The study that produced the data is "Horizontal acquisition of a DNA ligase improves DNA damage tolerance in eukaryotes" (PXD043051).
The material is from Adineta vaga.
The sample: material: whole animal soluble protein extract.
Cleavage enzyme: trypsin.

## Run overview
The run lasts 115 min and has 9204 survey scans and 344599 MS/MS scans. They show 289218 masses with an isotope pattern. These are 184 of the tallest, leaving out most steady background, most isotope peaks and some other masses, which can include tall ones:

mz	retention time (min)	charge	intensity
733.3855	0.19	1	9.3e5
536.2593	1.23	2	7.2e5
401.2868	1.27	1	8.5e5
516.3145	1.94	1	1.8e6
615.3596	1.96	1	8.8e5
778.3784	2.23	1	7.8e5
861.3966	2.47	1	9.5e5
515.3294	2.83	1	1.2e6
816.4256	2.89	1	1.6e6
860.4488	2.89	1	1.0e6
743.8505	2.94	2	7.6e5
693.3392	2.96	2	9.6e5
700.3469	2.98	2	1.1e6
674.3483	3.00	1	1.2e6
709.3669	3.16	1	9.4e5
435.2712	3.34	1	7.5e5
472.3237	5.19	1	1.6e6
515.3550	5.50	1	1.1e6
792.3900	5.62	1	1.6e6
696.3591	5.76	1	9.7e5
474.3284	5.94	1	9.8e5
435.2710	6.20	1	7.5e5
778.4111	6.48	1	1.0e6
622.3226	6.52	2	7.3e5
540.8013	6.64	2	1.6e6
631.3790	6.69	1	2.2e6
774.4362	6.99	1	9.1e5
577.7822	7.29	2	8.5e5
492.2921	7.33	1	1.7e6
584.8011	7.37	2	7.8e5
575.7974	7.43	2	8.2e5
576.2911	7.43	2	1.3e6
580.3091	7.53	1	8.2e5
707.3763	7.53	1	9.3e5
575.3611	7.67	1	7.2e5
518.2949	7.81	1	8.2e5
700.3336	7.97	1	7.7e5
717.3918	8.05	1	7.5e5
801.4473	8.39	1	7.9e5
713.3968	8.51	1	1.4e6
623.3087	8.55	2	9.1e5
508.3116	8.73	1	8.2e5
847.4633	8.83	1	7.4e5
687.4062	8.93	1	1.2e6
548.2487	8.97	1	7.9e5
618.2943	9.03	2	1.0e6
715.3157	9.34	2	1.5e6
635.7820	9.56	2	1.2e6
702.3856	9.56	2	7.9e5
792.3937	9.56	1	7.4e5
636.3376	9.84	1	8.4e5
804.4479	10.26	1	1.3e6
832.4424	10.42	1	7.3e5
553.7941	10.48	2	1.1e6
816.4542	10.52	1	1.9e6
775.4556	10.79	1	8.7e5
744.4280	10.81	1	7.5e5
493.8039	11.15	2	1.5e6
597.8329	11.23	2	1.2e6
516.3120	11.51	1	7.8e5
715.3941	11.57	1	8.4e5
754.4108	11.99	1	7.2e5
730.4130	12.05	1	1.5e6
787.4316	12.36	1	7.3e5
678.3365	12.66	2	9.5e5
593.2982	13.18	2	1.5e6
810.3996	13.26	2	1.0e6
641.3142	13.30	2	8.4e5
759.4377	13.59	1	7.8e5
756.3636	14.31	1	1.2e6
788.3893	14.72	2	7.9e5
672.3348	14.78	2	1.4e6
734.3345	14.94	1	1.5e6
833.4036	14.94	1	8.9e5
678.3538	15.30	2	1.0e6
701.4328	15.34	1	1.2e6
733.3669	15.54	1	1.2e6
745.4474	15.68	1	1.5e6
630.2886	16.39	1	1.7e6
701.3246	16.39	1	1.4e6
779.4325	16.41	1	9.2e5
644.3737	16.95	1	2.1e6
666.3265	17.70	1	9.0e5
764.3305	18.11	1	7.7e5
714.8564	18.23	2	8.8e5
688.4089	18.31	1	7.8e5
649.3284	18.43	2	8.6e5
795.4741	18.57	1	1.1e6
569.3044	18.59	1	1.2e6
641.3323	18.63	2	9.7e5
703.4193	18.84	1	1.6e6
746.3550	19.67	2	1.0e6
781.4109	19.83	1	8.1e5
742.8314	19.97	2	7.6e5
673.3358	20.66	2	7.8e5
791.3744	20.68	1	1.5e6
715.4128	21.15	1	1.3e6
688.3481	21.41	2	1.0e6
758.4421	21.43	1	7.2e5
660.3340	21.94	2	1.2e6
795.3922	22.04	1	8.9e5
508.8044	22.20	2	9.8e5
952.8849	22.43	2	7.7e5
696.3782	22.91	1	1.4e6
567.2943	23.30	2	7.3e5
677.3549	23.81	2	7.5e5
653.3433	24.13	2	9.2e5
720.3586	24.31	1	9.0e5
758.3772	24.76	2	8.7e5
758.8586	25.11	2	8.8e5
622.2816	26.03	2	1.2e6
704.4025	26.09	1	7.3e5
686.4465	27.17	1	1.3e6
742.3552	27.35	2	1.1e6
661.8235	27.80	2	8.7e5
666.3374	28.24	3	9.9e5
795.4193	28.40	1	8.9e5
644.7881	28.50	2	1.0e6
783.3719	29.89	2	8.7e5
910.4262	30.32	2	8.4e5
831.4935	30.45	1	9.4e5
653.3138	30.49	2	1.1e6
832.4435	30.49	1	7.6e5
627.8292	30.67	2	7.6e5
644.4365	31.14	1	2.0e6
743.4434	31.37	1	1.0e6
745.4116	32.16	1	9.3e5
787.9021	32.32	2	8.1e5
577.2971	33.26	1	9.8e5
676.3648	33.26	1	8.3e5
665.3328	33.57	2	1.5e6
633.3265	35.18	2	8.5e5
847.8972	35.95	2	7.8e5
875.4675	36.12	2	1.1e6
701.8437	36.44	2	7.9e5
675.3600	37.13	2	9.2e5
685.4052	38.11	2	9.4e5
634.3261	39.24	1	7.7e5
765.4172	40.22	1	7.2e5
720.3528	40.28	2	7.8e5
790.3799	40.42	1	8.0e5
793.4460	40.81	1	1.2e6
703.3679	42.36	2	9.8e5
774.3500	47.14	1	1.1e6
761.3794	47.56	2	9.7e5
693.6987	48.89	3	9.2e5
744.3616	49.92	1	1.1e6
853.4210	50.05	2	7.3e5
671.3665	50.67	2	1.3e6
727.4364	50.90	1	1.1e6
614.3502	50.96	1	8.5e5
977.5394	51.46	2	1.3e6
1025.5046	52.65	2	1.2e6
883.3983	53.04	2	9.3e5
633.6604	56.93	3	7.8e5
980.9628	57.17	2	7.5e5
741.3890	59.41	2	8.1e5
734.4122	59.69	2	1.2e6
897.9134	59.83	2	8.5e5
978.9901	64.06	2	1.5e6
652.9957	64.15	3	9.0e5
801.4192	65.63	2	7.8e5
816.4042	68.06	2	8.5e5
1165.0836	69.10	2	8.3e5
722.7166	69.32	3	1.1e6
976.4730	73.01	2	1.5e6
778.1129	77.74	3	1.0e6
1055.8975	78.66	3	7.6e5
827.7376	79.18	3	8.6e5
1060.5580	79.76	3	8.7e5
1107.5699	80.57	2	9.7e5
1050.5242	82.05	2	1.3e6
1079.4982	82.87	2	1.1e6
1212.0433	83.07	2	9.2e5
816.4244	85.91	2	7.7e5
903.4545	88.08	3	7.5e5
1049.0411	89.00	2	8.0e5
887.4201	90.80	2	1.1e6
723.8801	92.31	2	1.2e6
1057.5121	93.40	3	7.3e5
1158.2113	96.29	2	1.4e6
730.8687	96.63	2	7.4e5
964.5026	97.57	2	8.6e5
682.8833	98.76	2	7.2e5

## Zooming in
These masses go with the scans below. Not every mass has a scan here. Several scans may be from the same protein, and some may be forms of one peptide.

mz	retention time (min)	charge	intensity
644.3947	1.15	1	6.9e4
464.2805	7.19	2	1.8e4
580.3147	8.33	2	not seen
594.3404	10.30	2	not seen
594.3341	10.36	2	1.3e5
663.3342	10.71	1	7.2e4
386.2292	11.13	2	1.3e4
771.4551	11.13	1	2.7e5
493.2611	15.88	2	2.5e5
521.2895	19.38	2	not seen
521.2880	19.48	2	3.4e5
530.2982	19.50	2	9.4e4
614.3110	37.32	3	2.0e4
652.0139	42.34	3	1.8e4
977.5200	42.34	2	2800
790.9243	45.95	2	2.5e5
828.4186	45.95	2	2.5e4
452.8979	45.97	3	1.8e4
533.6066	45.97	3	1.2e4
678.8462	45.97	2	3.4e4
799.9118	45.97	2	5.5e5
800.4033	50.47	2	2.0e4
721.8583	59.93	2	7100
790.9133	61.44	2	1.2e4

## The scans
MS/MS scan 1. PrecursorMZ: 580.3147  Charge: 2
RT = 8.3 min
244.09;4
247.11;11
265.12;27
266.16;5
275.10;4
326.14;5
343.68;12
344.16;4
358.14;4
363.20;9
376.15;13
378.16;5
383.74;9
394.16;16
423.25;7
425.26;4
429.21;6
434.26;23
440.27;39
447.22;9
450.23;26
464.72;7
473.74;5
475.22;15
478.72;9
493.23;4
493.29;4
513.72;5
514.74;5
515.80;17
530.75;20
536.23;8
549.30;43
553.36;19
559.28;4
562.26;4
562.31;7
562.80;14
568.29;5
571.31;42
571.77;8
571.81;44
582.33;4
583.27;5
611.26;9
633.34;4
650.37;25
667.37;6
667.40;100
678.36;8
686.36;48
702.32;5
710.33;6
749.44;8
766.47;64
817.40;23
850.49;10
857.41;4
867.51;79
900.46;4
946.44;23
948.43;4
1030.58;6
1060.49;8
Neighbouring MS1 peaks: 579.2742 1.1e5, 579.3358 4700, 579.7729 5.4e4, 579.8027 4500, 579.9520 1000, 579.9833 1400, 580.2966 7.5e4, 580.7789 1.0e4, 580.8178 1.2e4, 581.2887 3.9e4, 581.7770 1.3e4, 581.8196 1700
Ions assigned: a_2 265.12 | b_2-H2O 275.10 | b_3-H2O 376.15 | y_6++ 383.74 | b_3 394.16 | y_3-NH3 423.25 | y_7-H2O++ 425.26 | b_7++ 429.21 | y_7++ 434.26 | y_3 440.27 | b_4-H2O 475.22 | b_4 493.23 | internal NLHK 493.29 | y_8++ 515.80 | y_4 553.36 | parent-H2O++ 571.31 | parent-H2O++ 13C 571.81 | y_5-NH3 650.37 | y_5 667.40 | y_6-NH3 749.44 | y_6 766.47 | y_7-NH3 850.49 | b_7 857.41 | y_7 867.51 | y_8 1030.58
Interpretation: EYTVNLHKR
Confidence in the match: 99%
Protein: Large ribosomal subunit protein eL31 (EDS130_LOCUS20038, A0A814P3K2, Adineta ricciae)

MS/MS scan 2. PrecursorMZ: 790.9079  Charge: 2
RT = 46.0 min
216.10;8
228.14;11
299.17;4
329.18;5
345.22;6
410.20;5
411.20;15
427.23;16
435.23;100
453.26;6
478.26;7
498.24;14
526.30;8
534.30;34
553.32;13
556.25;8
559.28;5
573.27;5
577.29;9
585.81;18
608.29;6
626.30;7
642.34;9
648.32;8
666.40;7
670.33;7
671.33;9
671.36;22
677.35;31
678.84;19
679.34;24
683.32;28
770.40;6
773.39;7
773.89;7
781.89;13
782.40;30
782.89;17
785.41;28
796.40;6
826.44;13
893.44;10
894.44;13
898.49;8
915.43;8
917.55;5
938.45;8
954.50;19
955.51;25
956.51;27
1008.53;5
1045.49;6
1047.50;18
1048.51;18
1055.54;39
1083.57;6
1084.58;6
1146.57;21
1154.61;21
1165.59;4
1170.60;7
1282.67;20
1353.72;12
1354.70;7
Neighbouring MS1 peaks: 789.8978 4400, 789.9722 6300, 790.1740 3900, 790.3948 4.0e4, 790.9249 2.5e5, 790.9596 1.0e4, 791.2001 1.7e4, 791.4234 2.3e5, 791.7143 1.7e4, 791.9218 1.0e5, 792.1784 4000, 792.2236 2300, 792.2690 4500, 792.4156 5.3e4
Ions assigned: internal SQ 216.10 | internal IN 228.14 | internal QGI 299.17 | b_3 411.20 | y_3 435.23 | y_8++ 478.26 | b_4 498.24 | y_4 534.30 | y_10-NH3++ 577.29 | y_10++ 585.81 | b_5-H2O 608.29 | b_5 626.30 | y_11-NH3++ 670.33 | y_5 671.36 | y_11++ 678.84 | y_11++ 13C 679.34 | b_6 683.32 | parent-H2O++ 781.89 | parent-NH3++ 782.40 | y_6 785.41 | b_7 796.40 | y_7 898.49 | y_8 955.51 | y_8 13C 956.51 | b_9 1047.50 | b_9 13C 1048.51 | y_9 1083.57 | b_10 1146.57 | y_10 1170.60
Interpretation: [-18.0106]-EIWSQGINHVPYR
Confidence in the match: 75%
Other candidates: something unlisted [25%]
Protein: Large ribosomal subunit protein eL31 (EDS130_LOCUS20038, A0A814P3K2, Adineta ricciae), if the peptide is right

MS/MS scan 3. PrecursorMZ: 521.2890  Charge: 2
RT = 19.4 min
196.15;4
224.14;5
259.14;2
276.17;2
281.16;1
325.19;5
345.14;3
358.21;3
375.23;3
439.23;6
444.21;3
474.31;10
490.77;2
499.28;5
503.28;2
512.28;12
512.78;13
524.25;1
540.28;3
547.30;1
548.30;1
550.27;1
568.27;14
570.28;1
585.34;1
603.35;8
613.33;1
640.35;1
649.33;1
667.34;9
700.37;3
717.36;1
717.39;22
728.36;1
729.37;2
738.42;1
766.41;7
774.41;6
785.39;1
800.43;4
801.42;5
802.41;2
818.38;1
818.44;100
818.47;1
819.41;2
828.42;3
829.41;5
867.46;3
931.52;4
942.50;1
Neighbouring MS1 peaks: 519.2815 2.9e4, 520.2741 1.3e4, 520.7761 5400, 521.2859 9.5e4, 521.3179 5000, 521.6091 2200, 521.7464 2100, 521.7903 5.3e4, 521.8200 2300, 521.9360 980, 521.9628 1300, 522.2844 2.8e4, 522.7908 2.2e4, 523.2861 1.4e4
Ions assigned: no ion series assigned
Interpretation: no confident match

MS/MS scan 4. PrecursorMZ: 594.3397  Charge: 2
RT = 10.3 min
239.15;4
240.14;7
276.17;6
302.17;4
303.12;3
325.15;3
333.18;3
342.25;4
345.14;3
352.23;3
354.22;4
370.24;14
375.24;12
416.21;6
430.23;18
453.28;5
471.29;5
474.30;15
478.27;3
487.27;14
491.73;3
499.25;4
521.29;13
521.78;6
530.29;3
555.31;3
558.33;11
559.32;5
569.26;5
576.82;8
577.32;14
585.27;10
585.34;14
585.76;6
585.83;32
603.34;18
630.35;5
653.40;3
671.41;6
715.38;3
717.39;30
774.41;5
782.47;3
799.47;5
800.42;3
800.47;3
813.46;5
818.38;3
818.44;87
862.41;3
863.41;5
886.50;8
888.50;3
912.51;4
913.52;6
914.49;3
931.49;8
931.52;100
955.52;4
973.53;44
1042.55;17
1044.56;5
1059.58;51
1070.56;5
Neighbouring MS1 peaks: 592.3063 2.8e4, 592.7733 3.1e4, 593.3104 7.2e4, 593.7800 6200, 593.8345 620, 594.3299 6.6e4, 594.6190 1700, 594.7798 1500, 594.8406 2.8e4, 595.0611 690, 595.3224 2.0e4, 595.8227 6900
Ions assigned: b_2-H2O 239.15 | b_2-NH3 240.14 | y_2 276.17 | y_5++ 302.17 | a_3 342.25 | internal TNE 345.14 | b_3-H2O 352.23 | b_3 370.24 | y_3 375.24 | b_4-H2O 453.28 | b_4 471.29 | y_4 474.30 | y_9-H2O++ 521.29 | y_9-NH3++ 521.78 | y_9++ 530.29 | b_5 585.34 | parent-NH3++ 585.83 | y_5 603.34 | y_6 717.39 | y_7-H2O 800.42 | b_7 813.46 | y_7 818.44 | b_8 912.51 | y_8-H2O 913.52 | y_8-NH3 914.49 | y_8 931.52 | y_9-NH3 1042.55 | y_9 1059.58
Interpretation: KQITNEVVTR
Confidence in the match: 99%
Protein: Large ribosomal subunit protein eL31 (EDS130_LOCUS20038, A0A814P3K2, Adineta ricciae)

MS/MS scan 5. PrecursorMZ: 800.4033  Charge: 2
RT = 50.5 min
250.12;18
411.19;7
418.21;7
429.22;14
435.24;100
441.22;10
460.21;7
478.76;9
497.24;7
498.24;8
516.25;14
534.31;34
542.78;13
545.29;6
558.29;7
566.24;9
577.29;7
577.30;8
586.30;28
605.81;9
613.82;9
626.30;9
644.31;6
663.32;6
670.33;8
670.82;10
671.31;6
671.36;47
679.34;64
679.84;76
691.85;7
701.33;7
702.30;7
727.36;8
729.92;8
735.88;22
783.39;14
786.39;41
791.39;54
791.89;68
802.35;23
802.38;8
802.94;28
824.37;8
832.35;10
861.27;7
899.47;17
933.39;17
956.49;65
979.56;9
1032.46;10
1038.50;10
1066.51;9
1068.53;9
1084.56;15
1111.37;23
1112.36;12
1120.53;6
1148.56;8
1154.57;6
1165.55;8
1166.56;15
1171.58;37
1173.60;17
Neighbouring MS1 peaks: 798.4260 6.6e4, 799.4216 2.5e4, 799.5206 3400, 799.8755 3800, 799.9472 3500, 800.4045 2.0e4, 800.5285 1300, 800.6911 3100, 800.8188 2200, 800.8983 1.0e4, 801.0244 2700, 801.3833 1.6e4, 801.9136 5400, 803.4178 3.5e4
Ions assigned: y_3-NH3 418.21 | b_3 429.22 | y_3 435.24 | y_8++ 478.76 | b_4-H2O 498.24 | b_4 516.25 | y_4 534.31 | y_9++ 542.78 | y_10-H2O++ 577.29 | y_10++ 586.30 | b_5-H2O 626.30 | b_5 644.31 | y_11-H2O++ 670.33 | y_11-NH3++ 670.82 | y_5 671.36 | y_11++ 679.34 | y_11++ 13C 679.84 | b_6 701.33 | y_12-NH3++ 727.36 | y_12++ 735.88 | y_6 786.39 | parent-H2O++ 791.39 | parent-NH3++ 791.89 | y_7 899.47 | y_8 956.49 | a_9 1038.50 | b_9 1066.51 | y_9 1084.56 | b_10-NH3 1148.56 | y_10-NH3 1154.57 | b_10 1165.55 | y_10 1171.58
Interpretation: EIWSQGIN[+0.9840]HVPYR
Confidence in the match: 99%
Protein: Large ribosomal subunit protein eL31 (EDS130_LOCUS20038, A0A814P3K2, Adineta ricciae)

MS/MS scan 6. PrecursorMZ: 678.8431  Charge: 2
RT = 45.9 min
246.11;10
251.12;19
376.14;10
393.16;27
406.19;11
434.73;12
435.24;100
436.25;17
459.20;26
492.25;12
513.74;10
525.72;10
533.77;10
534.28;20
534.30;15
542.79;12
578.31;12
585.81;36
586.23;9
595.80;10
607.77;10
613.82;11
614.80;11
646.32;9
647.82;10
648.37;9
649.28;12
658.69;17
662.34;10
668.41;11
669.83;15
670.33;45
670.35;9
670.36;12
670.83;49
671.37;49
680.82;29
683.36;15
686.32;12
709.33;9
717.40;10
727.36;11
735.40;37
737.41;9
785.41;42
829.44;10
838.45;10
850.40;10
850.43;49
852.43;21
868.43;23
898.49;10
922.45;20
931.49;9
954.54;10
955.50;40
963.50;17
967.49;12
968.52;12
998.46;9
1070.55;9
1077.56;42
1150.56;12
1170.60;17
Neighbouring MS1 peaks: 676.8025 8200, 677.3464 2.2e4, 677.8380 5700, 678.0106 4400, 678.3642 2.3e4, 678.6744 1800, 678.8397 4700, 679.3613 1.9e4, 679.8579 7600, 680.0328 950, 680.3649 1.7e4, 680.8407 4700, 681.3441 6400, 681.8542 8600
Against scan 5, the neutral mass is about 243.12 Da lighter. Recurring here: scan 5's y_3, y_4 and y_5. Shifted by that mass: scan 5's b_10 to 922.45 (b_8 here).
Ions assigned: y_3 435.24 | b_4 459.20 | y_9-NH3++ 533.77 | y_4 534.30 | y_10++ 585.81 | parent-H2O++ 669.83 | parent-NH3++ 670.33 | parent-NH3++ 13C 670.83 | y_5 671.37 | b_6 686.32 | y_6 785.41 | y_7 898.49 | b_8 922.45 | y_8 955.50 | y_10 1170.60
Interpretation: WSQGINHVPYR
Confidence in the match: 99%
Protein: Large ribosomal subunit protein eL31 (EDS130_LOCUS20038, A0A814P3K2, Adineta ricciae)

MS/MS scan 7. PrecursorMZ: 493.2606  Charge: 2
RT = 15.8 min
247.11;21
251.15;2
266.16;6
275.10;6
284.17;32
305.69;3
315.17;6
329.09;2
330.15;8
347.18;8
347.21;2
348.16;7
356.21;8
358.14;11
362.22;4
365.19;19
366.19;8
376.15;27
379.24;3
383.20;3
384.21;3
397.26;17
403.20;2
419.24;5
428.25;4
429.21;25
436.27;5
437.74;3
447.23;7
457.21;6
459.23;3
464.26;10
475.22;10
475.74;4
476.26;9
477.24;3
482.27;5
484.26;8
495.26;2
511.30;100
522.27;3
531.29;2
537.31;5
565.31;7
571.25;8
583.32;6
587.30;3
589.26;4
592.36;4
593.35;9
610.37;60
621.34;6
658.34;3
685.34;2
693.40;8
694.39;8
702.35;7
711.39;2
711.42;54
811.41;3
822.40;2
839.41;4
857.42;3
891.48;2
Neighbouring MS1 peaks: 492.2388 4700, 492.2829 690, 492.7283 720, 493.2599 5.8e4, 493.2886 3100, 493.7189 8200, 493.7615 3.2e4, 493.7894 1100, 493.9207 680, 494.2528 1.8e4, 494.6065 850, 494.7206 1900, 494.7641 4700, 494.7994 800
Ions assigned: a_2 247.11 | internal LH 251.15 | y_2-H2O 266.16 | b_2 275.10 | y_2 284.17 | y_5++ 305.69 | internal TVN 315.17 | y_6-H2O++ 347.21 | y_6++ 356.21 | b_3-H2O 358.14 | internal NLH 365.19 | b_3 376.15 | y_3-H2O 379.24 | y_3 397.26 | internal TVNL 428.25 | y_7++ 437.74 | b_4-H2O 457.21 | internal VNLH 464.26 | b_4 475.22 | parent-H2O++ 484.26 | y_4 511.30 | b_5-H2O 571.25 | b_5 589.26 | y_5-NH3 593.35 | y_5 610.37 | y_6-H2O 693.40 | y_6-NH3 694.39 | b_6 702.35 | y_6 711.42 | a_7 811.41 | b_7 839.41
Interpretation: [-18.0106]-EYTVNLHK
Confidence in the match: 90%
Protein: Large ribosomal subunit protein eL31 (EDS130_LOCUS20038, A0A814P3K2, Adineta ricciae)

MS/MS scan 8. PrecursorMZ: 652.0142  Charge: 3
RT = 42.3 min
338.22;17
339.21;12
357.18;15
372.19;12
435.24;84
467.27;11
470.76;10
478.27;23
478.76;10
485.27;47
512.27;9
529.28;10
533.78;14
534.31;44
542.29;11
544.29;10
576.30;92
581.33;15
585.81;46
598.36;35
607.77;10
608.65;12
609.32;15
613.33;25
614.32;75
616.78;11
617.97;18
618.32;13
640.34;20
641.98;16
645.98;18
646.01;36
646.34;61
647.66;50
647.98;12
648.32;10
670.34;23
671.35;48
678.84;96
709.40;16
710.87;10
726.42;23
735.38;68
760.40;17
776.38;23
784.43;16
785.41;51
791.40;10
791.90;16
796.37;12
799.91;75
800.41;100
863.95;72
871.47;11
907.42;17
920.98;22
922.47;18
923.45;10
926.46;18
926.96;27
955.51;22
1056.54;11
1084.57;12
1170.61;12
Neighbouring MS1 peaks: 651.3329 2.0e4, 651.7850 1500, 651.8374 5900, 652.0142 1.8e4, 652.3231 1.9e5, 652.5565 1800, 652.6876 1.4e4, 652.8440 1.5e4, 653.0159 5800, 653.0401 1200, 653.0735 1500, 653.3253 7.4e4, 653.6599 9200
Relative to scan 6, this peptide measures about 597.35 Da heavier. The peaks in common include that scan's y_3, y_4, y_5, y_6, y_8, y_10 and y_10++. Shifted by that mass: scan 6's b_4 to 1056.54 (b_9 here).
Ions assigned: b_3-H2O 338.22 | b_3-NH3 339.21 | internal NKE 372.19 | y_3 435.24 | b_4-H2O 467.27 | y_8++ 478.27 | b_4 485.27 | y_9-NH3++ 533.78 | y_4 534.31 | y_9++ 542.29 | b_10-H2O++ 576.30 | b_5-NH3 581.33 | y_10++ 585.81 | b_5 598.36 | y_15+++ 614.32 | parent-H2O+++ 646.01 | parent-NH3+++ 646.34 | y_11-NH3++ 670.34 | y_5 671.35 | y_11++ 678.84 | b_12++ 710.87 | y_12++ 735.38 | b_13++ 760.40 | b_6 784.43 | y_6 785.41 | y_13-NH3++ 791.40 | y_13-NH3++ 13C 791.90 | y_13++ 799.91 | b_14-NH3++ 800.41 | y_14++ 863.95 | b_7 871.47 | y_15++ 920.98 | y_8 955.51 | b_9 1056.54 | y_10 1170.61
Interpretation: LNKEIWSQGINHVPYR
Confidence in the match: 99%
Protein: Large ribosomal subunit protein eL31 (EDS130_LOCUS20038, A0A814P3K2, Adineta ricciae)

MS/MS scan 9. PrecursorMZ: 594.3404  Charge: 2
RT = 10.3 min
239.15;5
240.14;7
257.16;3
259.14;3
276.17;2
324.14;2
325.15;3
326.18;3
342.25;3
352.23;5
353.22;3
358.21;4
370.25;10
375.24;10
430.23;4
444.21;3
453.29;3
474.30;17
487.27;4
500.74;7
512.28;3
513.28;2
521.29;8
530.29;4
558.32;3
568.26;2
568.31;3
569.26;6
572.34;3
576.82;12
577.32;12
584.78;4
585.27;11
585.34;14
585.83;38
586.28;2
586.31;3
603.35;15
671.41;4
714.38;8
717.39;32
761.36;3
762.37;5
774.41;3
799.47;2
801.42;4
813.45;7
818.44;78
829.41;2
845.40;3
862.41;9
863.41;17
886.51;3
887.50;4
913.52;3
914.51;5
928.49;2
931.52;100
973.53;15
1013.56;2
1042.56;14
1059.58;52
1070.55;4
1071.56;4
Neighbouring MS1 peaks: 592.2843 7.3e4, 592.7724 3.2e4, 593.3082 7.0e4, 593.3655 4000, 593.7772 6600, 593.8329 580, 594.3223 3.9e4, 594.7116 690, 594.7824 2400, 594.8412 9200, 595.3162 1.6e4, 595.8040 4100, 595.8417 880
The same precursor as scan 4 and at about the same time. Recurring here: scan 4's y_3, y_4, y_5, y_6, y_7, y_8, y_9 and y_9++.
Ions assigned: b_2-H2O 239.15 | b_2 257.16 | y_2-NH3 259.14 | y_2 276.17 | a_3 342.25 | b_3-H2O 352.23 | b_3-NH3 353.22 | y_3-NH3 358.21 | b_3 370.25 | y_3 375.24 | internal TNEV 444.21 | b_4-H2O 453.29 | y_4 474.30 | y_9-H2O++ 521.29 | y_9++ 530.29 | b_5-NH3 568.31 | b_5 585.34 | parent-NH3++ 585.83 | y_5 603.35 | b_6 714.38 | y_6 717.39 | b_7 813.45 | y_7 818.44 | y_8-H2O 913.52 | y_8 931.52 | b_9 1013.56 | y_9-NH3 1042.56 | y_9 1059.58
Interpretation: KQITNEVVTR
Confidence in the match: 99%
Protein: Large ribosomal subunit protein eL31 (EDS130_LOCUS20038, A0A814P3K2, Adineta ricciae)

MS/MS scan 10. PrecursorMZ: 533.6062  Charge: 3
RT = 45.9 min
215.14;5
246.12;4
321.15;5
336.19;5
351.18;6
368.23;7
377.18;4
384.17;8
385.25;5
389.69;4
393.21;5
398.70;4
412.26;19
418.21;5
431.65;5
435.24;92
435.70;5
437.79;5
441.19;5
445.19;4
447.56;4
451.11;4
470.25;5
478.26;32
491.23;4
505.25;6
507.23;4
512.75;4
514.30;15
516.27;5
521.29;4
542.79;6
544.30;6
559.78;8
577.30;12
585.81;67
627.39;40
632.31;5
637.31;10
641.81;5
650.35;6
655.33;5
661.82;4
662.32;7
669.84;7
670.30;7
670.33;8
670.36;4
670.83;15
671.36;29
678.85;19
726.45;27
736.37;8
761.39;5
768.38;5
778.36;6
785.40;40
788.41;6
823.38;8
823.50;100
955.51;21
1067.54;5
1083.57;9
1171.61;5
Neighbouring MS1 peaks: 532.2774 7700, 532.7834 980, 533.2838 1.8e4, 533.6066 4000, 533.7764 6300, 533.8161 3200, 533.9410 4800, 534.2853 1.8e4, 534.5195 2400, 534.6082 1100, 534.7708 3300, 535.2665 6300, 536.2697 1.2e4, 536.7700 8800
Relative to scan 5, this peptide measures about 1.00 Da lighter. Shared peaks include that scan's y_3 and y_5. Shifted by that mass, divided by the ion's charge: that scan's y_6 to 785.40, y_8 to 955.51, y_8++ to 478.26, y_9 to 1083.57, y_10++ to 585.81.
Ions assigned: a_2 215.14 | y_2-NH3 321.15 | y_5++ 336.19 | internal NHV 351.18 | y_6++ 393.21 | y_3-NH3 418.21 | y_3 435.24 | y_8++ 478.26 | y_10-NH3++ 577.30 | y_10++ 585.81 | y_11-H2O++ 669.84 | y_11-NH3++ 670.33 | y_5 671.36 | y_11++ 678.85 | y_6-NH3 768.38 | y_6 785.40 | y_8 955.51 | y_9 1083.57
Interpretation: EIWSQGINHVPYR
Confidence in the match: 99%
Protein: Large ribosomal subunit protein eL31 (EDS130_LOCUS20038, A0A814P3K2, Adineta ricciae)

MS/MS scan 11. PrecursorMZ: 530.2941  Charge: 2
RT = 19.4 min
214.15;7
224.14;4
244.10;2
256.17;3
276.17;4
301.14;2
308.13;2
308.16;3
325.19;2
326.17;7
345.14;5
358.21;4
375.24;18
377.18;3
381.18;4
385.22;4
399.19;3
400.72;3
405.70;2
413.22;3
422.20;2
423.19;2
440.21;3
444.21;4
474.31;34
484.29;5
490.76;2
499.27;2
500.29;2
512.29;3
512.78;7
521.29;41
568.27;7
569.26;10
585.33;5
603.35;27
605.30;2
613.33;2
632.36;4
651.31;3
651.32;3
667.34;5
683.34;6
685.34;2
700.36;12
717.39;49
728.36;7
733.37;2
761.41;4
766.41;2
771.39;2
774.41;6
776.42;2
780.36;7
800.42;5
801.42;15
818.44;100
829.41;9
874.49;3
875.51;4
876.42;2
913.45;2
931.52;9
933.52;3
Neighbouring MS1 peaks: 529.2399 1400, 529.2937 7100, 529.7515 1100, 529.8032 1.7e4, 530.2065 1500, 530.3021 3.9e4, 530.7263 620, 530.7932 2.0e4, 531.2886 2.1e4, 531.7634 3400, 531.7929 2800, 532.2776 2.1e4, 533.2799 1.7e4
Against scan 4, the neutral mass is about 128.09 Da lighter. Recurring here: that scan's y_2, y_3, y_4, y_5, y_6, y_7 and y_8.
Ions assigned: a_2 214.15 | b_2-H2O 224.14 | internal NE 244.10 | y_2 276.17 | b_3-H2O 325.19 | b_3-NH3 326.17 | internal TNE 345.14 | y_3-NH3 358.21 | y_3 375.24 | y_7-H2O++ 400.72 | b_4-NH3 440.21 | y_4 474.31 | parent-H2O++ 521.29 | b_5-H2O 568.27 | b_5-NH3 569.26 | y_5-H2O 585.33 | y_5 603.35 | b_6-H2O 667.34 | y_6-NH3 700.36 | y_6 717.39 | b_7-H2O 766.41 | y_7-H2O 800.42 | y_7-NH3 801.42 | y_7 818.44 | y_8 931.52
Interpretation: QITNEVVTR
Confidence in the match: 99%
Protein: Large ribosomal subunit protein eL31 (EDS130_LOCUS20038, A0A814P3K2, Adineta ricciae)

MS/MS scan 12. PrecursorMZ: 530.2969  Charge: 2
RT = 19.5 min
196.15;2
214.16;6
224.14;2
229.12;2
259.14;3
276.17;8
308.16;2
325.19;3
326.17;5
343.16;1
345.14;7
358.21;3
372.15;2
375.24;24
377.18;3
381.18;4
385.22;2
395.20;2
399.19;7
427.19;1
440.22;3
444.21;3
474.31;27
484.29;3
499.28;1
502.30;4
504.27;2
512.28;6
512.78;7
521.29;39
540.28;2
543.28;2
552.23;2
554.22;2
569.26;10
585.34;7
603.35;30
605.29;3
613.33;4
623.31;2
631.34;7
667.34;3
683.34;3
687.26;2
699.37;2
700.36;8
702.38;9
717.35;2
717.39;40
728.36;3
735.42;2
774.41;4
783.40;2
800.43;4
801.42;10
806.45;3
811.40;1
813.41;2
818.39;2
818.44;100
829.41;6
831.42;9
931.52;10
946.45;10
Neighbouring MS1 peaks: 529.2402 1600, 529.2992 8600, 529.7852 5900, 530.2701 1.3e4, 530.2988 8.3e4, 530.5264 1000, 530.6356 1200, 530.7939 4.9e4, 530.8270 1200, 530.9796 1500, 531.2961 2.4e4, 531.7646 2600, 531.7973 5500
Same precursor as scan 11 and at about the same time. Shared peaks include scan 11's y_2, y_3, y_4, y_5, y_6, y_7 and y_8.
Ions assigned: a_2 214.16 | b_2-H2O 224.14 | internal EV 229.12 | y_2-NH3 259.14 | y_2 276.17 | b_3-H2O 325.19 | b_3-NH3 326.17 | internal NEV 343.16 | internal TNE 345.14 | y_3-NH3 358.21 | y_3 375.24 | b_4-NH3 440.22 | internal TNEV 444.21 | y_4 474.31 | parent-H2O++ 521.29 | b_5-NH3 569.26 | y_5-H2O 585.34 | y_5 603.35 | b_6-H2O 667.34 | y_6-NH3 700.36 | y_6 717.39 | y_7-H2O 800.43 | y_7-NH3 801.42 | y_7 818.44 | y_8 931.52
Interpretation: QITNEVVTR
Confidence in the match: 99%
Protein: Large ribosomal subunit protein eL31 (EDS130_LOCUS20038, A0A814P3K2, Adineta ricciae)

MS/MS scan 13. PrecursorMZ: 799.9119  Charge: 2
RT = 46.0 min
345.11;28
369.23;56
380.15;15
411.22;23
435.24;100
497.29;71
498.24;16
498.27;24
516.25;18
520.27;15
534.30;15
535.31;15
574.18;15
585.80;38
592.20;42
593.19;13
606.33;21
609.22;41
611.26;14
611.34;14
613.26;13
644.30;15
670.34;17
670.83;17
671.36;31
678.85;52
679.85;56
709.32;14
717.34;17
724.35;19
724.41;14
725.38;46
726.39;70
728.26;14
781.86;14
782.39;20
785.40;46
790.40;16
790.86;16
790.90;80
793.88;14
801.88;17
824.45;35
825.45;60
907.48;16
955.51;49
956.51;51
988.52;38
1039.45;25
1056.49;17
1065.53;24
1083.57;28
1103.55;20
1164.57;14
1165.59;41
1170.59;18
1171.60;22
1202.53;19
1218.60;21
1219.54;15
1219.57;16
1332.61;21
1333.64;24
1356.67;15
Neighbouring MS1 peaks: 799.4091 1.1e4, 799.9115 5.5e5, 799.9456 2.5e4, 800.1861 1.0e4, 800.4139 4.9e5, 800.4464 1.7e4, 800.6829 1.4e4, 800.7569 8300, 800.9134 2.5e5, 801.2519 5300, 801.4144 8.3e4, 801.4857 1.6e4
The same neutral mass as scan 10, in a different charge state and at about the same time. The peaks in common include scan 10's y_3, y_5, y_6, y_8, y_9, y_10++ and y_11++.
Ions assigned: y_3 435.24 | b_4-H2O 498.24 | b_4 516.25 | y_4 534.30 | y_10++ 585.80 | b_5 644.30 | y_11-NH3++ 670.34 | y_11-NH3++ 13C 670.83 | y_5 671.36 | y_11++ 678.85 | y_12-H2O++ 726.39 | y_6 785.40 | parent-H2O++ 790.90 | y_8 955.51 | y_8 13C 956.51 | b_9 1065.53 | y_9 1083.57 | b_10 1164.57 | y_10 1170.59 | y_10 13C 1171.60 | y_11 1356.67
Interpretation: EIWSQGINHVPYR
Confidence in the match: 99%
Protein: Large ribosomal subunit protein eL31 (EDS130_LOCUS20038, A0A814P3K2, Adineta ricciae)

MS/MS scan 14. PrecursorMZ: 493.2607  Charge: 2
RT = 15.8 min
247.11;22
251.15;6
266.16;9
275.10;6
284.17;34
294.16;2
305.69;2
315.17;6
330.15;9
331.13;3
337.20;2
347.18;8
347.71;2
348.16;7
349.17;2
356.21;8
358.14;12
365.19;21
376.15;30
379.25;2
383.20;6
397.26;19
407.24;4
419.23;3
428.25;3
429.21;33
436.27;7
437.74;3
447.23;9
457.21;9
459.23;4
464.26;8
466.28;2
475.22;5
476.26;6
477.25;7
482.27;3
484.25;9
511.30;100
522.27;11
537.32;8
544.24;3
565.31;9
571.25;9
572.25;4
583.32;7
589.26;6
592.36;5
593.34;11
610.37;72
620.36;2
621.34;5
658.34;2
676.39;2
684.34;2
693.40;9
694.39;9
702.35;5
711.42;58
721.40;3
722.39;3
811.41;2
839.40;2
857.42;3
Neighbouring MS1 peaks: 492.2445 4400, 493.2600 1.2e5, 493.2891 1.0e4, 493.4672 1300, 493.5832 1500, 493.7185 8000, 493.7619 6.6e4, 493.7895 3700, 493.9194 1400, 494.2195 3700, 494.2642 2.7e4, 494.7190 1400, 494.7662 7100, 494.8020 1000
Same precursor as scan 7 and at about the same time. Recurring here: scan 7's y_2, y_3, y_4, y_5, y_5++, y_6, y_6++ and y_7++.
Ions assigned: a_2 247.11 | internal LH 251.15 | y_2-H2O 266.16 | b_2 275.10 | y_2 284.17 | y_5++ 305.69 | internal TVN 315.17 | a_3 348.16 | y_6++ 356.21 | b_3-H2O 358.14 | internal NLH 365.19 | b_3 376.15 | y_3-H2O 379.25 | y_3 397.26 | internal TVNL 428.25 | y_7++ 437.74 | a_4 447.23 | b_4-H2O 457.21 | internal VNLH 464.26 | b_4 475.22 | parent-H2O++ 484.25 | y_4 511.30 | b_5-H2O 571.25 | b_5 589.26 | y_5-NH3 593.34 | y_5 610.37 | b_6-H2O 684.34 | y_6-H2O 693.40 | y_6-NH3 694.39 | b_6 702.35 | y_6 711.42 | a_7 811.41 | b_7 839.40
Interpretation: [-18.0106]-EYTVNLHK
Confidence in the match: 90%
Protein: Large ribosomal subunit protein eL31 (EDS130_LOCUS20038, A0A814P3K2, Adineta ricciae)

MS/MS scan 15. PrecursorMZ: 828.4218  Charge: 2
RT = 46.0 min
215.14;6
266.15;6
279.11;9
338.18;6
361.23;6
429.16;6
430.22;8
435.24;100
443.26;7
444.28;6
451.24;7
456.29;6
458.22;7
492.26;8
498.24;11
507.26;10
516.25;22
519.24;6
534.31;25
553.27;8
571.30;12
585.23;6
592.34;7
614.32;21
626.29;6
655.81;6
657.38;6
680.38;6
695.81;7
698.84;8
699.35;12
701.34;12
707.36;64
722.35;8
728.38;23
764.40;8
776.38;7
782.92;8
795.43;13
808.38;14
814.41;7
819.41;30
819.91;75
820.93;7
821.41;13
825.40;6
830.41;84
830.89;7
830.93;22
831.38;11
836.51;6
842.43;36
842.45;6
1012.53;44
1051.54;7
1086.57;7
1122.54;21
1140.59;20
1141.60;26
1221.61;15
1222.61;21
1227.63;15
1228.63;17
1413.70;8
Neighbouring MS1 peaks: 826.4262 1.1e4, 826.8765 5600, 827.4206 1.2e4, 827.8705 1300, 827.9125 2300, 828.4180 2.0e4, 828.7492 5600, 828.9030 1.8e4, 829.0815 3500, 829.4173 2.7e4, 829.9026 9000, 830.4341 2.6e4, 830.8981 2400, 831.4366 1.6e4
Against scan 13, this peptide measures about 57.02 Da heavier. Recurring here: that scan's b_4, y_3 and y_4. Shifted by that mass: that scan's b_9 to 1122.54, b_10 to 1221.61, y_5 to 728.38, y_6 to 842.43, y_8 to 1012.53.
Ions assigned: a_2 215.14 | y_2 338.18 | y_3 435.24 | b_4-H2O 498.24 | b_4 516.25 | y_4 534.31 | y_10++ 614.32 | b_5-H2O 626.29 | y_11-NH3++ 698.84 | y_11-NH3++ 13C 699.35 | y_11++ 707.36 | y_5 728.38 | b_7 814.41 | parent-H2O++ 819.41 | parent-NH3++ 819.91 | y_6-NH3 825.40 | y_6 842.43 | y_8 1012.53 | b_9 1122.54 | y_9 1140.59 | y_9 13C 1141.60 | b_10 1221.61 | b_10 13C 1222.61 | y_10 1227.63 | y_10 13C 1228.63 | y_11 1413.70
Interpretation: EIWSQGINH[+57.0215]VPYR
Confidence in the match: 90%
Protein: Large ribosomal subunit protein eL31 (EDS130_LOCUS20038, A0A814P3K2, Adineta ricciae)

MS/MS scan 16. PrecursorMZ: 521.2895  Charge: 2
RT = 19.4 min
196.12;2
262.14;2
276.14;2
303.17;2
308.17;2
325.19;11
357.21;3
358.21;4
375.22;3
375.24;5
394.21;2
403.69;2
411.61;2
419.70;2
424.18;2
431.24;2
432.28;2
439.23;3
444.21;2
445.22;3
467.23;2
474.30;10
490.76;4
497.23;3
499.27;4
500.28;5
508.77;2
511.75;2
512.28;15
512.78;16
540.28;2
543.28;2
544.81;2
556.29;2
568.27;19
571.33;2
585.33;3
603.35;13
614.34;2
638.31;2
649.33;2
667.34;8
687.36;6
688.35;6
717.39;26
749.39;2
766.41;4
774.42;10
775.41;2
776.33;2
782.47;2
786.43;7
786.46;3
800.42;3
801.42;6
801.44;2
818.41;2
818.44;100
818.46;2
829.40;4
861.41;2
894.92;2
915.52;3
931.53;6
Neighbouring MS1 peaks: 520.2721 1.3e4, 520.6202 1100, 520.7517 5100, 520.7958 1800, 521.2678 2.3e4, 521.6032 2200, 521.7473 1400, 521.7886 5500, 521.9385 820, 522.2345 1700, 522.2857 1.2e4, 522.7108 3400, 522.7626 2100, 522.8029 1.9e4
Ions assigned: no ion series assigned
Interpretation: no peptide assigned

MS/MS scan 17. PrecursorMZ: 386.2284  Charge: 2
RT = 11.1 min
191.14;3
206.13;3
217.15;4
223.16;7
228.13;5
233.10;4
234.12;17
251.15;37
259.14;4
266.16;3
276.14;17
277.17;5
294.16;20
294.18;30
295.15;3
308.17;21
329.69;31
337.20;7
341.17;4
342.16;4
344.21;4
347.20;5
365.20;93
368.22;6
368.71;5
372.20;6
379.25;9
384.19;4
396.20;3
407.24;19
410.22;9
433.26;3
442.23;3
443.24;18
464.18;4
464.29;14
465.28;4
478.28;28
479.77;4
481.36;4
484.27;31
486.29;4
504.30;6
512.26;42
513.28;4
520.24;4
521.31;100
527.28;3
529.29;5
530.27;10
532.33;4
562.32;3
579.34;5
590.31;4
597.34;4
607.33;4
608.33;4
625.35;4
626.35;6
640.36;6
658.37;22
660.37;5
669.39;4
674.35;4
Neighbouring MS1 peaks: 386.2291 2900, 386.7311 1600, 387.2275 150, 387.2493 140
Ions assigned: a_2 223.16 | internal GVA 228.13 | b_2 251.15 | internal HGV 294.16 | y_2 294.18 | b_3 308.17 | y_6++ 329.69 | a_4 379.25 | b_4 407.24 | y_4 464.29 | b_5 478.28 | y_5 521.31 | b_6-H2O 607.33 | b_6 625.35 | y_6 658.37
Interpretation: LHGVAFK
Confidence in the match: 99%
Protein: Large ribosomal subunit protein eL31 (EDS130_LOCUS20038, A0A814P3K2, Adineta ricciae)

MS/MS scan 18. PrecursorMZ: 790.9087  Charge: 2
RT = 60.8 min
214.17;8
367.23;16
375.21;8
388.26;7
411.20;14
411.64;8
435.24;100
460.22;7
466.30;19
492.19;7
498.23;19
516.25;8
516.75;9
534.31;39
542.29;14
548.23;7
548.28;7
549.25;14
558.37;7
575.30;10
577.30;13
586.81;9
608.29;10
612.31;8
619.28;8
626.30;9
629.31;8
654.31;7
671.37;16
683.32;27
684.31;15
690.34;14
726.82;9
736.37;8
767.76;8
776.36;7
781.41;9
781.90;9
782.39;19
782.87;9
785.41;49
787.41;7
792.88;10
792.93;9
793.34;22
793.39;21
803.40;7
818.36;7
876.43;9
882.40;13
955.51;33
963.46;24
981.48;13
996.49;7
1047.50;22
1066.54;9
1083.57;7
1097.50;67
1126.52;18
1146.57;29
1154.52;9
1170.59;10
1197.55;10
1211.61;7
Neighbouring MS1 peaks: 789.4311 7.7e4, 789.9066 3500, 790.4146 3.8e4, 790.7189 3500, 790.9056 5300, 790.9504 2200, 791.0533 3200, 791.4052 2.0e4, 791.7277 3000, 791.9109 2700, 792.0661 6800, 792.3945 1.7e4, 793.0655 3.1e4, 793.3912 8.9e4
Compared with scan 10, this peptide measures about 17.99 Da lighter. Shared peaks include scan 10's y_3, y_5, y_6, y_8 and y_9.
Ions assigned: b_3 411.20 | y_3 435.24 | b_4 498.23 | y_4 534.31 | y_9++ 542.29 | y_10-NH3++ 577.30 | b_5-H2O 608.29 | b_5 626.30 | y_5 671.37 | b_6 683.32 | parent-H2O++ 781.90 | parent-NH3++ 782.39 | y_6 785.41 | y_8 955.51 | b_9 1047.50 | y_9-NH3 1066.54 | y_9 1083.57 | b_10 1146.57 | y_10 1170.59
Interpretation: [-18.0106]-EIWSQGINHVPYR
Confidence in the match: 75%
Other candidates: something unlisted [25%]
Protein: Large ribosomal subunit protein eL31 (EDS130_LOCUS20038, A0A814P3K2, Adineta ricciae), if the peptide is right

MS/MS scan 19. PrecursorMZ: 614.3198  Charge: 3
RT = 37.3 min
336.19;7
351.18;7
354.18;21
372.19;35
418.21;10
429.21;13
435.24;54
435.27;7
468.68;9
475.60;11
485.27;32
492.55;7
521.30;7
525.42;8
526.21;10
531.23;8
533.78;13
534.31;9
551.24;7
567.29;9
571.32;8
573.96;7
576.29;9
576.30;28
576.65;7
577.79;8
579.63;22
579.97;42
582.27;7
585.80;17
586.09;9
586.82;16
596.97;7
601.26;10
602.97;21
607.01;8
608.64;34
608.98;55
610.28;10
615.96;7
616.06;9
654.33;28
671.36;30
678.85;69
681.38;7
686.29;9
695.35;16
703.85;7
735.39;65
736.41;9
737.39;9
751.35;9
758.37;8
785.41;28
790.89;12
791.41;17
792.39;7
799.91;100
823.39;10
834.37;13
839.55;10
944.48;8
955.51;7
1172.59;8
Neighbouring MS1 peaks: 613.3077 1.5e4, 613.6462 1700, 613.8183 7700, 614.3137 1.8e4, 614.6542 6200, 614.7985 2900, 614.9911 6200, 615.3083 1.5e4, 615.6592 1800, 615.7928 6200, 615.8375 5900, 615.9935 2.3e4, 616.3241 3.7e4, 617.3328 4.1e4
Against scan 8, this peptide measures about 113.08 Da lighter. Recurring here: scan 8's y_3, y_4, y_6, y_8, y_11++, y_12++ and y_13++. Moved by the same mass, divided by the ion's charge: that scan's b_4 to 372.19 (b_3 here), b_5 to 485.27 (b_4 here), b_6 to 671.36 (b_5 here), b_12++ to 654.33 (b_11++ here).
Ions assigned: b_5++ 336.19 | internal NHV 351.18 | b_3-H2O 354.18 | b_3 372.19 | y_3-NH3 418.21 | internal EIW 429.21 | y_3 435.24 | b_4 485.27 | y_9-NH3++ 533.78 | y_4 534.31 | b_10++ 585.80 | parent-NH3+++ 608.64 | parent-NH3+++ 13C 608.98 | b_11++ 654.33 | b_5 671.36 | y_11++ 678.85 | b_12-NH3++ 695.35 | y_12++ 735.39 | y_6 785.41 | y_13-NH3++ 791.41 | y_13++ 799.91 | y_8 955.51
Interpretation: NKEIWSQGINHVPYR
Confidence in the match: 99%
Protein: Large ribosomal subunit protein eL31 (EDS130_LOCUS20038, A0A814P3K2, Adineta ricciae)

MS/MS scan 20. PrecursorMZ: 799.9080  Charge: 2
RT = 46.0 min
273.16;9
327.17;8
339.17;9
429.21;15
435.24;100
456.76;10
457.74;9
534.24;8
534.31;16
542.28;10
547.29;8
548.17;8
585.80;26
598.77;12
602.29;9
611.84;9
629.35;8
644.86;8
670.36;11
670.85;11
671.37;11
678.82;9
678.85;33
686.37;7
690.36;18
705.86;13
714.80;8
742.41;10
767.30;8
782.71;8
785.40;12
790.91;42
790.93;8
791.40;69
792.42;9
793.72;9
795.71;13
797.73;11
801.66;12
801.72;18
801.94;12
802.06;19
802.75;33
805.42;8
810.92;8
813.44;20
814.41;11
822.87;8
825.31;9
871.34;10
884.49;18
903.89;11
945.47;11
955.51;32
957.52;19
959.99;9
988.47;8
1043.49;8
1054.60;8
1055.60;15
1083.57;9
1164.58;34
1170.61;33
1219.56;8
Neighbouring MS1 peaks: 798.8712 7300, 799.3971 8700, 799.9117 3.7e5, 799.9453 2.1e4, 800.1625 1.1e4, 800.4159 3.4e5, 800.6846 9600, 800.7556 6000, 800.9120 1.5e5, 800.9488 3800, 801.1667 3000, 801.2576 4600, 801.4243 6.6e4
Same neutral mass as scan 10, in a different charge state and at about the same time. Shared peaks include scan 10's y_3, y_5, y_6, y_8, y_9, y_10++ and y_11++.
Ions assigned: b_3 429.21 | y_3 435.24 | y_4 534.31 | y_9++ 542.28 | y_10++ 585.80 | y_5 671.37 | y_11++ 678.85 | y_6 785.40 | parent-H2O++ 790.91 | parent-NH3++ 791.40 | b_7 814.41 | y_8 955.51 | y_9 1083.57 | b_10 1164.58 | y_10 1170.61
Interpretation: EIWSQGINHVPYR
Confidence in the match: 99%
Protein: Large ribosomal subunit protein eL31 (EDS130_LOCUS20038, A0A814P3K2, Adineta ricciae)

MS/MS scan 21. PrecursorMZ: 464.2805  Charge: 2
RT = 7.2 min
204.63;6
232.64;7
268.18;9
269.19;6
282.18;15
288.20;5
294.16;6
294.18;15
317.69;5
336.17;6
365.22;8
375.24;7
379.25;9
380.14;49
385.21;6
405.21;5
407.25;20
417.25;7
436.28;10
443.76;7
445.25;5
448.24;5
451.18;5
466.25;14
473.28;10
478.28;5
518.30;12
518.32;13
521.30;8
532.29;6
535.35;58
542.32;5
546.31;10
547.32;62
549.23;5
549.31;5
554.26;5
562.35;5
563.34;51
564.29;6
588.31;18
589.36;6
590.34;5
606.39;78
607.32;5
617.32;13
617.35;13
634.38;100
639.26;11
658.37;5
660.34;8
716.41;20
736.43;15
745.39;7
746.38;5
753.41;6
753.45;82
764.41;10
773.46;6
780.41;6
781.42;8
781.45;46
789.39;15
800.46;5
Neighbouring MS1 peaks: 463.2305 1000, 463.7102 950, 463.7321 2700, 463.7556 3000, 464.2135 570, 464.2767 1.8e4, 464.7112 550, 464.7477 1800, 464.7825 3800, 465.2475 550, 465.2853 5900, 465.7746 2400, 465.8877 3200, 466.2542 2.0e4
Against scan 17, this peptide measures about 156.10 Da heavier. Shared peaks include scan 17's y_2, y_5 and y_6. Shifted by that mass: that scan's b_2 to 407.25 (b_3 here), b_4 to 563.34 (b_5 here), b_5 to 634.38 (b_6 here), b_6 to 781.45 (b_7 here).
Ions assigned: b_4++ 232.64 | b_5++ 282.18 | internal HGV 294.16 | y_2 294.18 | b_6++ 317.69 | y_3 365.22 | a_3 379.25 | b_3 407.25 | y_5 521.30 | a_5 535.35 | b_5-NH3 546.31 | b_5 563.34 | a_6 606.39 | b_6-NH3 617.35 | b_6 634.38 | y_6 658.37 | a_7 753.45 | b_7-NH3 764.41 | b_7 781.45
Interpretation: RLHGVAFK
Confidence in the match: 65%
Other candidates: something unlisted [35%]
Protein: Large ribosomal subunit protein eL31 (EDS130_LOCUS20038, A0A814P3K2, Adineta ricciae), if the peptide is right

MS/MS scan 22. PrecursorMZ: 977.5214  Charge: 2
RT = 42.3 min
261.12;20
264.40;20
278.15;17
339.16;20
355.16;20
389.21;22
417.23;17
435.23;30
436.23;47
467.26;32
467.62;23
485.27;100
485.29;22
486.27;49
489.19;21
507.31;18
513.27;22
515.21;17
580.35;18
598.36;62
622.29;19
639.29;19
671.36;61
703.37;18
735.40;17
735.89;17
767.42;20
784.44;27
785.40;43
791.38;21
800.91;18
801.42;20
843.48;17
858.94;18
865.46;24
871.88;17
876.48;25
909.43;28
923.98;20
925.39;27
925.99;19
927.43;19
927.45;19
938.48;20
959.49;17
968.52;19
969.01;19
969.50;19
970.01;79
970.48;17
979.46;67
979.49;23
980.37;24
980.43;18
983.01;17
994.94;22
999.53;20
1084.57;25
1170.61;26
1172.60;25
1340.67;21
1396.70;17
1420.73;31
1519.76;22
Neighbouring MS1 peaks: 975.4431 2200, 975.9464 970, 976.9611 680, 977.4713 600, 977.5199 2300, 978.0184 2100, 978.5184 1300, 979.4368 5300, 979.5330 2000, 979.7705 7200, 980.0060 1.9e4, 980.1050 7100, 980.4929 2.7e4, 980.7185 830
The same neutral mass as scan 8, in a different charge state and at about the same time. Recurring here: scan 8's b_4, b_5, b_6, y_3, y_5, y_6 and y_10.
Ions assigned: y_3-H2O 417.23 | y_3 435.23 | b_4-H2O 467.26 | b_4 485.27 | b_5-H2O 580.35 | b_5 598.36 | y_5 671.36 | b_6-NH3 767.42 | b_6 784.44 | y_6 785.40 | y_13-NH3++ 791.38 | y_8-NH3 938.48 | parent-H2O++ 968.52 | parent-NH3++ 969.01 | b_8 999.53 | y_10 1170.61 | b_12 1420.73
Interpretation: LNKEIWSQGINHVPYR
Confidence in the match: 99%
Protein: Large ribosomal subunit protein eL31 (EDS130_LOCUS20038, A0A814P3K2, Adineta ricciae)

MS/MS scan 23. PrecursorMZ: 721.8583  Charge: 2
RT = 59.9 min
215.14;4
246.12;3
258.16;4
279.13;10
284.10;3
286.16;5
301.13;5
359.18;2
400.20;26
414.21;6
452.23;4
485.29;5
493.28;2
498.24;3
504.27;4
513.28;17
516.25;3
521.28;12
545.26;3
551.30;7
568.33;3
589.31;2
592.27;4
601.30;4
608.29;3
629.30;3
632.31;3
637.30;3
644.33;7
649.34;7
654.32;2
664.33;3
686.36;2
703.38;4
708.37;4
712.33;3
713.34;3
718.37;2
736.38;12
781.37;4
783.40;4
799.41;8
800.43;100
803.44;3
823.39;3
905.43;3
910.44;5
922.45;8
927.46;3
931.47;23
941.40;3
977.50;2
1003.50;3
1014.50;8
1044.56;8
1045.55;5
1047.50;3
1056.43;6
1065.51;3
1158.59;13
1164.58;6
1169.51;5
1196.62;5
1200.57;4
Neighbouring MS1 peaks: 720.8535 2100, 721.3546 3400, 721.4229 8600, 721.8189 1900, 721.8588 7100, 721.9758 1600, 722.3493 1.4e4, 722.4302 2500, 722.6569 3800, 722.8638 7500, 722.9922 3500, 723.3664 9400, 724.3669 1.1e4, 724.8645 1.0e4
Against scan 10, this peptide measures about 156.09 Da lighter. Moved by the same mass: scan 10's y_3 to 279.13 (y_2 here), y_6 to 629.30 (y_5 here), y_8 to 799.41 (y_7 here), y_9 to 927.46 (y_8 here).
Ions assigned: a_2 215.14 | y_2 279.13 | b_4-H2O 498.24 | b_4 516.25 | y_10-NH3++ 592.27 | y_5 629.30 | parent-NH3++ 713.34 | y_7 799.41 | b_8-H2O 910.44 | y_8 927.46 | y_9 1014.50 | b_9-H2O 1047.50 | b_9 1065.51 | b_10 1164.58 | y_10 1200.57
Interpretation: EIWSQGINHVPY
Confidence in the match: 99%
Protein: Large ribosomal subunit protein eL31 (EDS130_LOCUS20038, A0A814P3K2, Adineta ricciae)

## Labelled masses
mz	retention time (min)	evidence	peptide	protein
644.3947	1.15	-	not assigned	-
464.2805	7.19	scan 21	RLHGVAFK (uncertain)	Large ribosomal subunit protein eL31 (A0A814P3K2), if the peptide is right
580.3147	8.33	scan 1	EYTVNLHKR	Large ribosomal subunit protein eL31 (A0A814P3K2)
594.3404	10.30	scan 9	KQITNEVVTR	Large ribosomal subunit protein eL31 (A0A814P3K2)
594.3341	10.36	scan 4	KQITNEVVTR	Large ribosomal subunit protein eL31 (A0A814P3K2)
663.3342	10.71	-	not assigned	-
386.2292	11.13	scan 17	LHGVAFK	Large ribosomal subunit protein eL31 (A0A814P3K2)
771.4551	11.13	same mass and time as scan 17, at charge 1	LHGVAFK	Large ribosomal subunit protein eL31 (A0A814P3K2)
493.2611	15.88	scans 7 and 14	[-18.0106]-EYTVNLHK	Large ribosomal subunit protein eL31 (A0A814P3K2)
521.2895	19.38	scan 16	not assigned	-
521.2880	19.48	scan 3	not assigned	-
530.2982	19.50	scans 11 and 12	QITNEVVTR	Large ribosomal subunit protein eL31 (A0A814P3K2)
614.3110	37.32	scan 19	NKEIWSQGINHVPYR	Large ribosomal subunit protein eL31 (A0A814P3K2)
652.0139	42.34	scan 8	LNKEIWSQGINHVPYR	Large ribosomal subunit protein eL31 (A0A814P3K2)
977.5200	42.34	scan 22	LNKEIWSQGINHVPYR	Large ribosomal subunit protein eL31 (A0A814P3K2)
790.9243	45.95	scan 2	[-18.0106]-EIWSQGINHVPYR (uncertain)	Large ribosomal subunit protein eL31 (A0A814P3K2), if the peptide is right
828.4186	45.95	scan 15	EIWSQGINH[+57.0215]VPYR	Large ribosomal subunit protein eL31 (A0A814P3K2)
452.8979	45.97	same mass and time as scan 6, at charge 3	WSQGINHVPYR	Large ribosomal subunit protein eL31 (A0A814P3K2)
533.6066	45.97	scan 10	EIWSQGINHVPYR	Large ribosomal subunit protein eL31 (A0A814P3K2)
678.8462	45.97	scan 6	WSQGINHVPYR	Large ribosomal subunit protein eL31 (A0A814P3K2)
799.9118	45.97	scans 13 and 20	EIWSQGINHVPYR	Large ribosomal subunit protein eL31 (A0A814P3K2)
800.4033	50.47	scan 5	EIWSQGIN[+0.9840]HVPYR	Large ribosomal subunit protein eL31 (A0A814P3K2)
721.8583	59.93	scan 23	EIWSQGINHVPY	Large ribosomal subunit protein eL31 (A0A814P3K2)
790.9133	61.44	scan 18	[-18.0106]-EIWSQGINHVPYR (uncertain)	Large ribosomal subunit protein eL31 (A0A814P3K2), if the peptide is right

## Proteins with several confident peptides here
- Scans 1, 4, 5, 6, 7, 8, 9, 10, 11, 12, 13, 14, 15, 17, 19, 20, 22 and 23: 10 peptides of Large ribosomal subunit protein eL31 (EDS130_LOCUS20038, A0A814P3K2, Adineta ricciae). These scans cover residues 16-41 and 70-85 of its 127 residues. Scans 2, 18 and 21 may belong here too.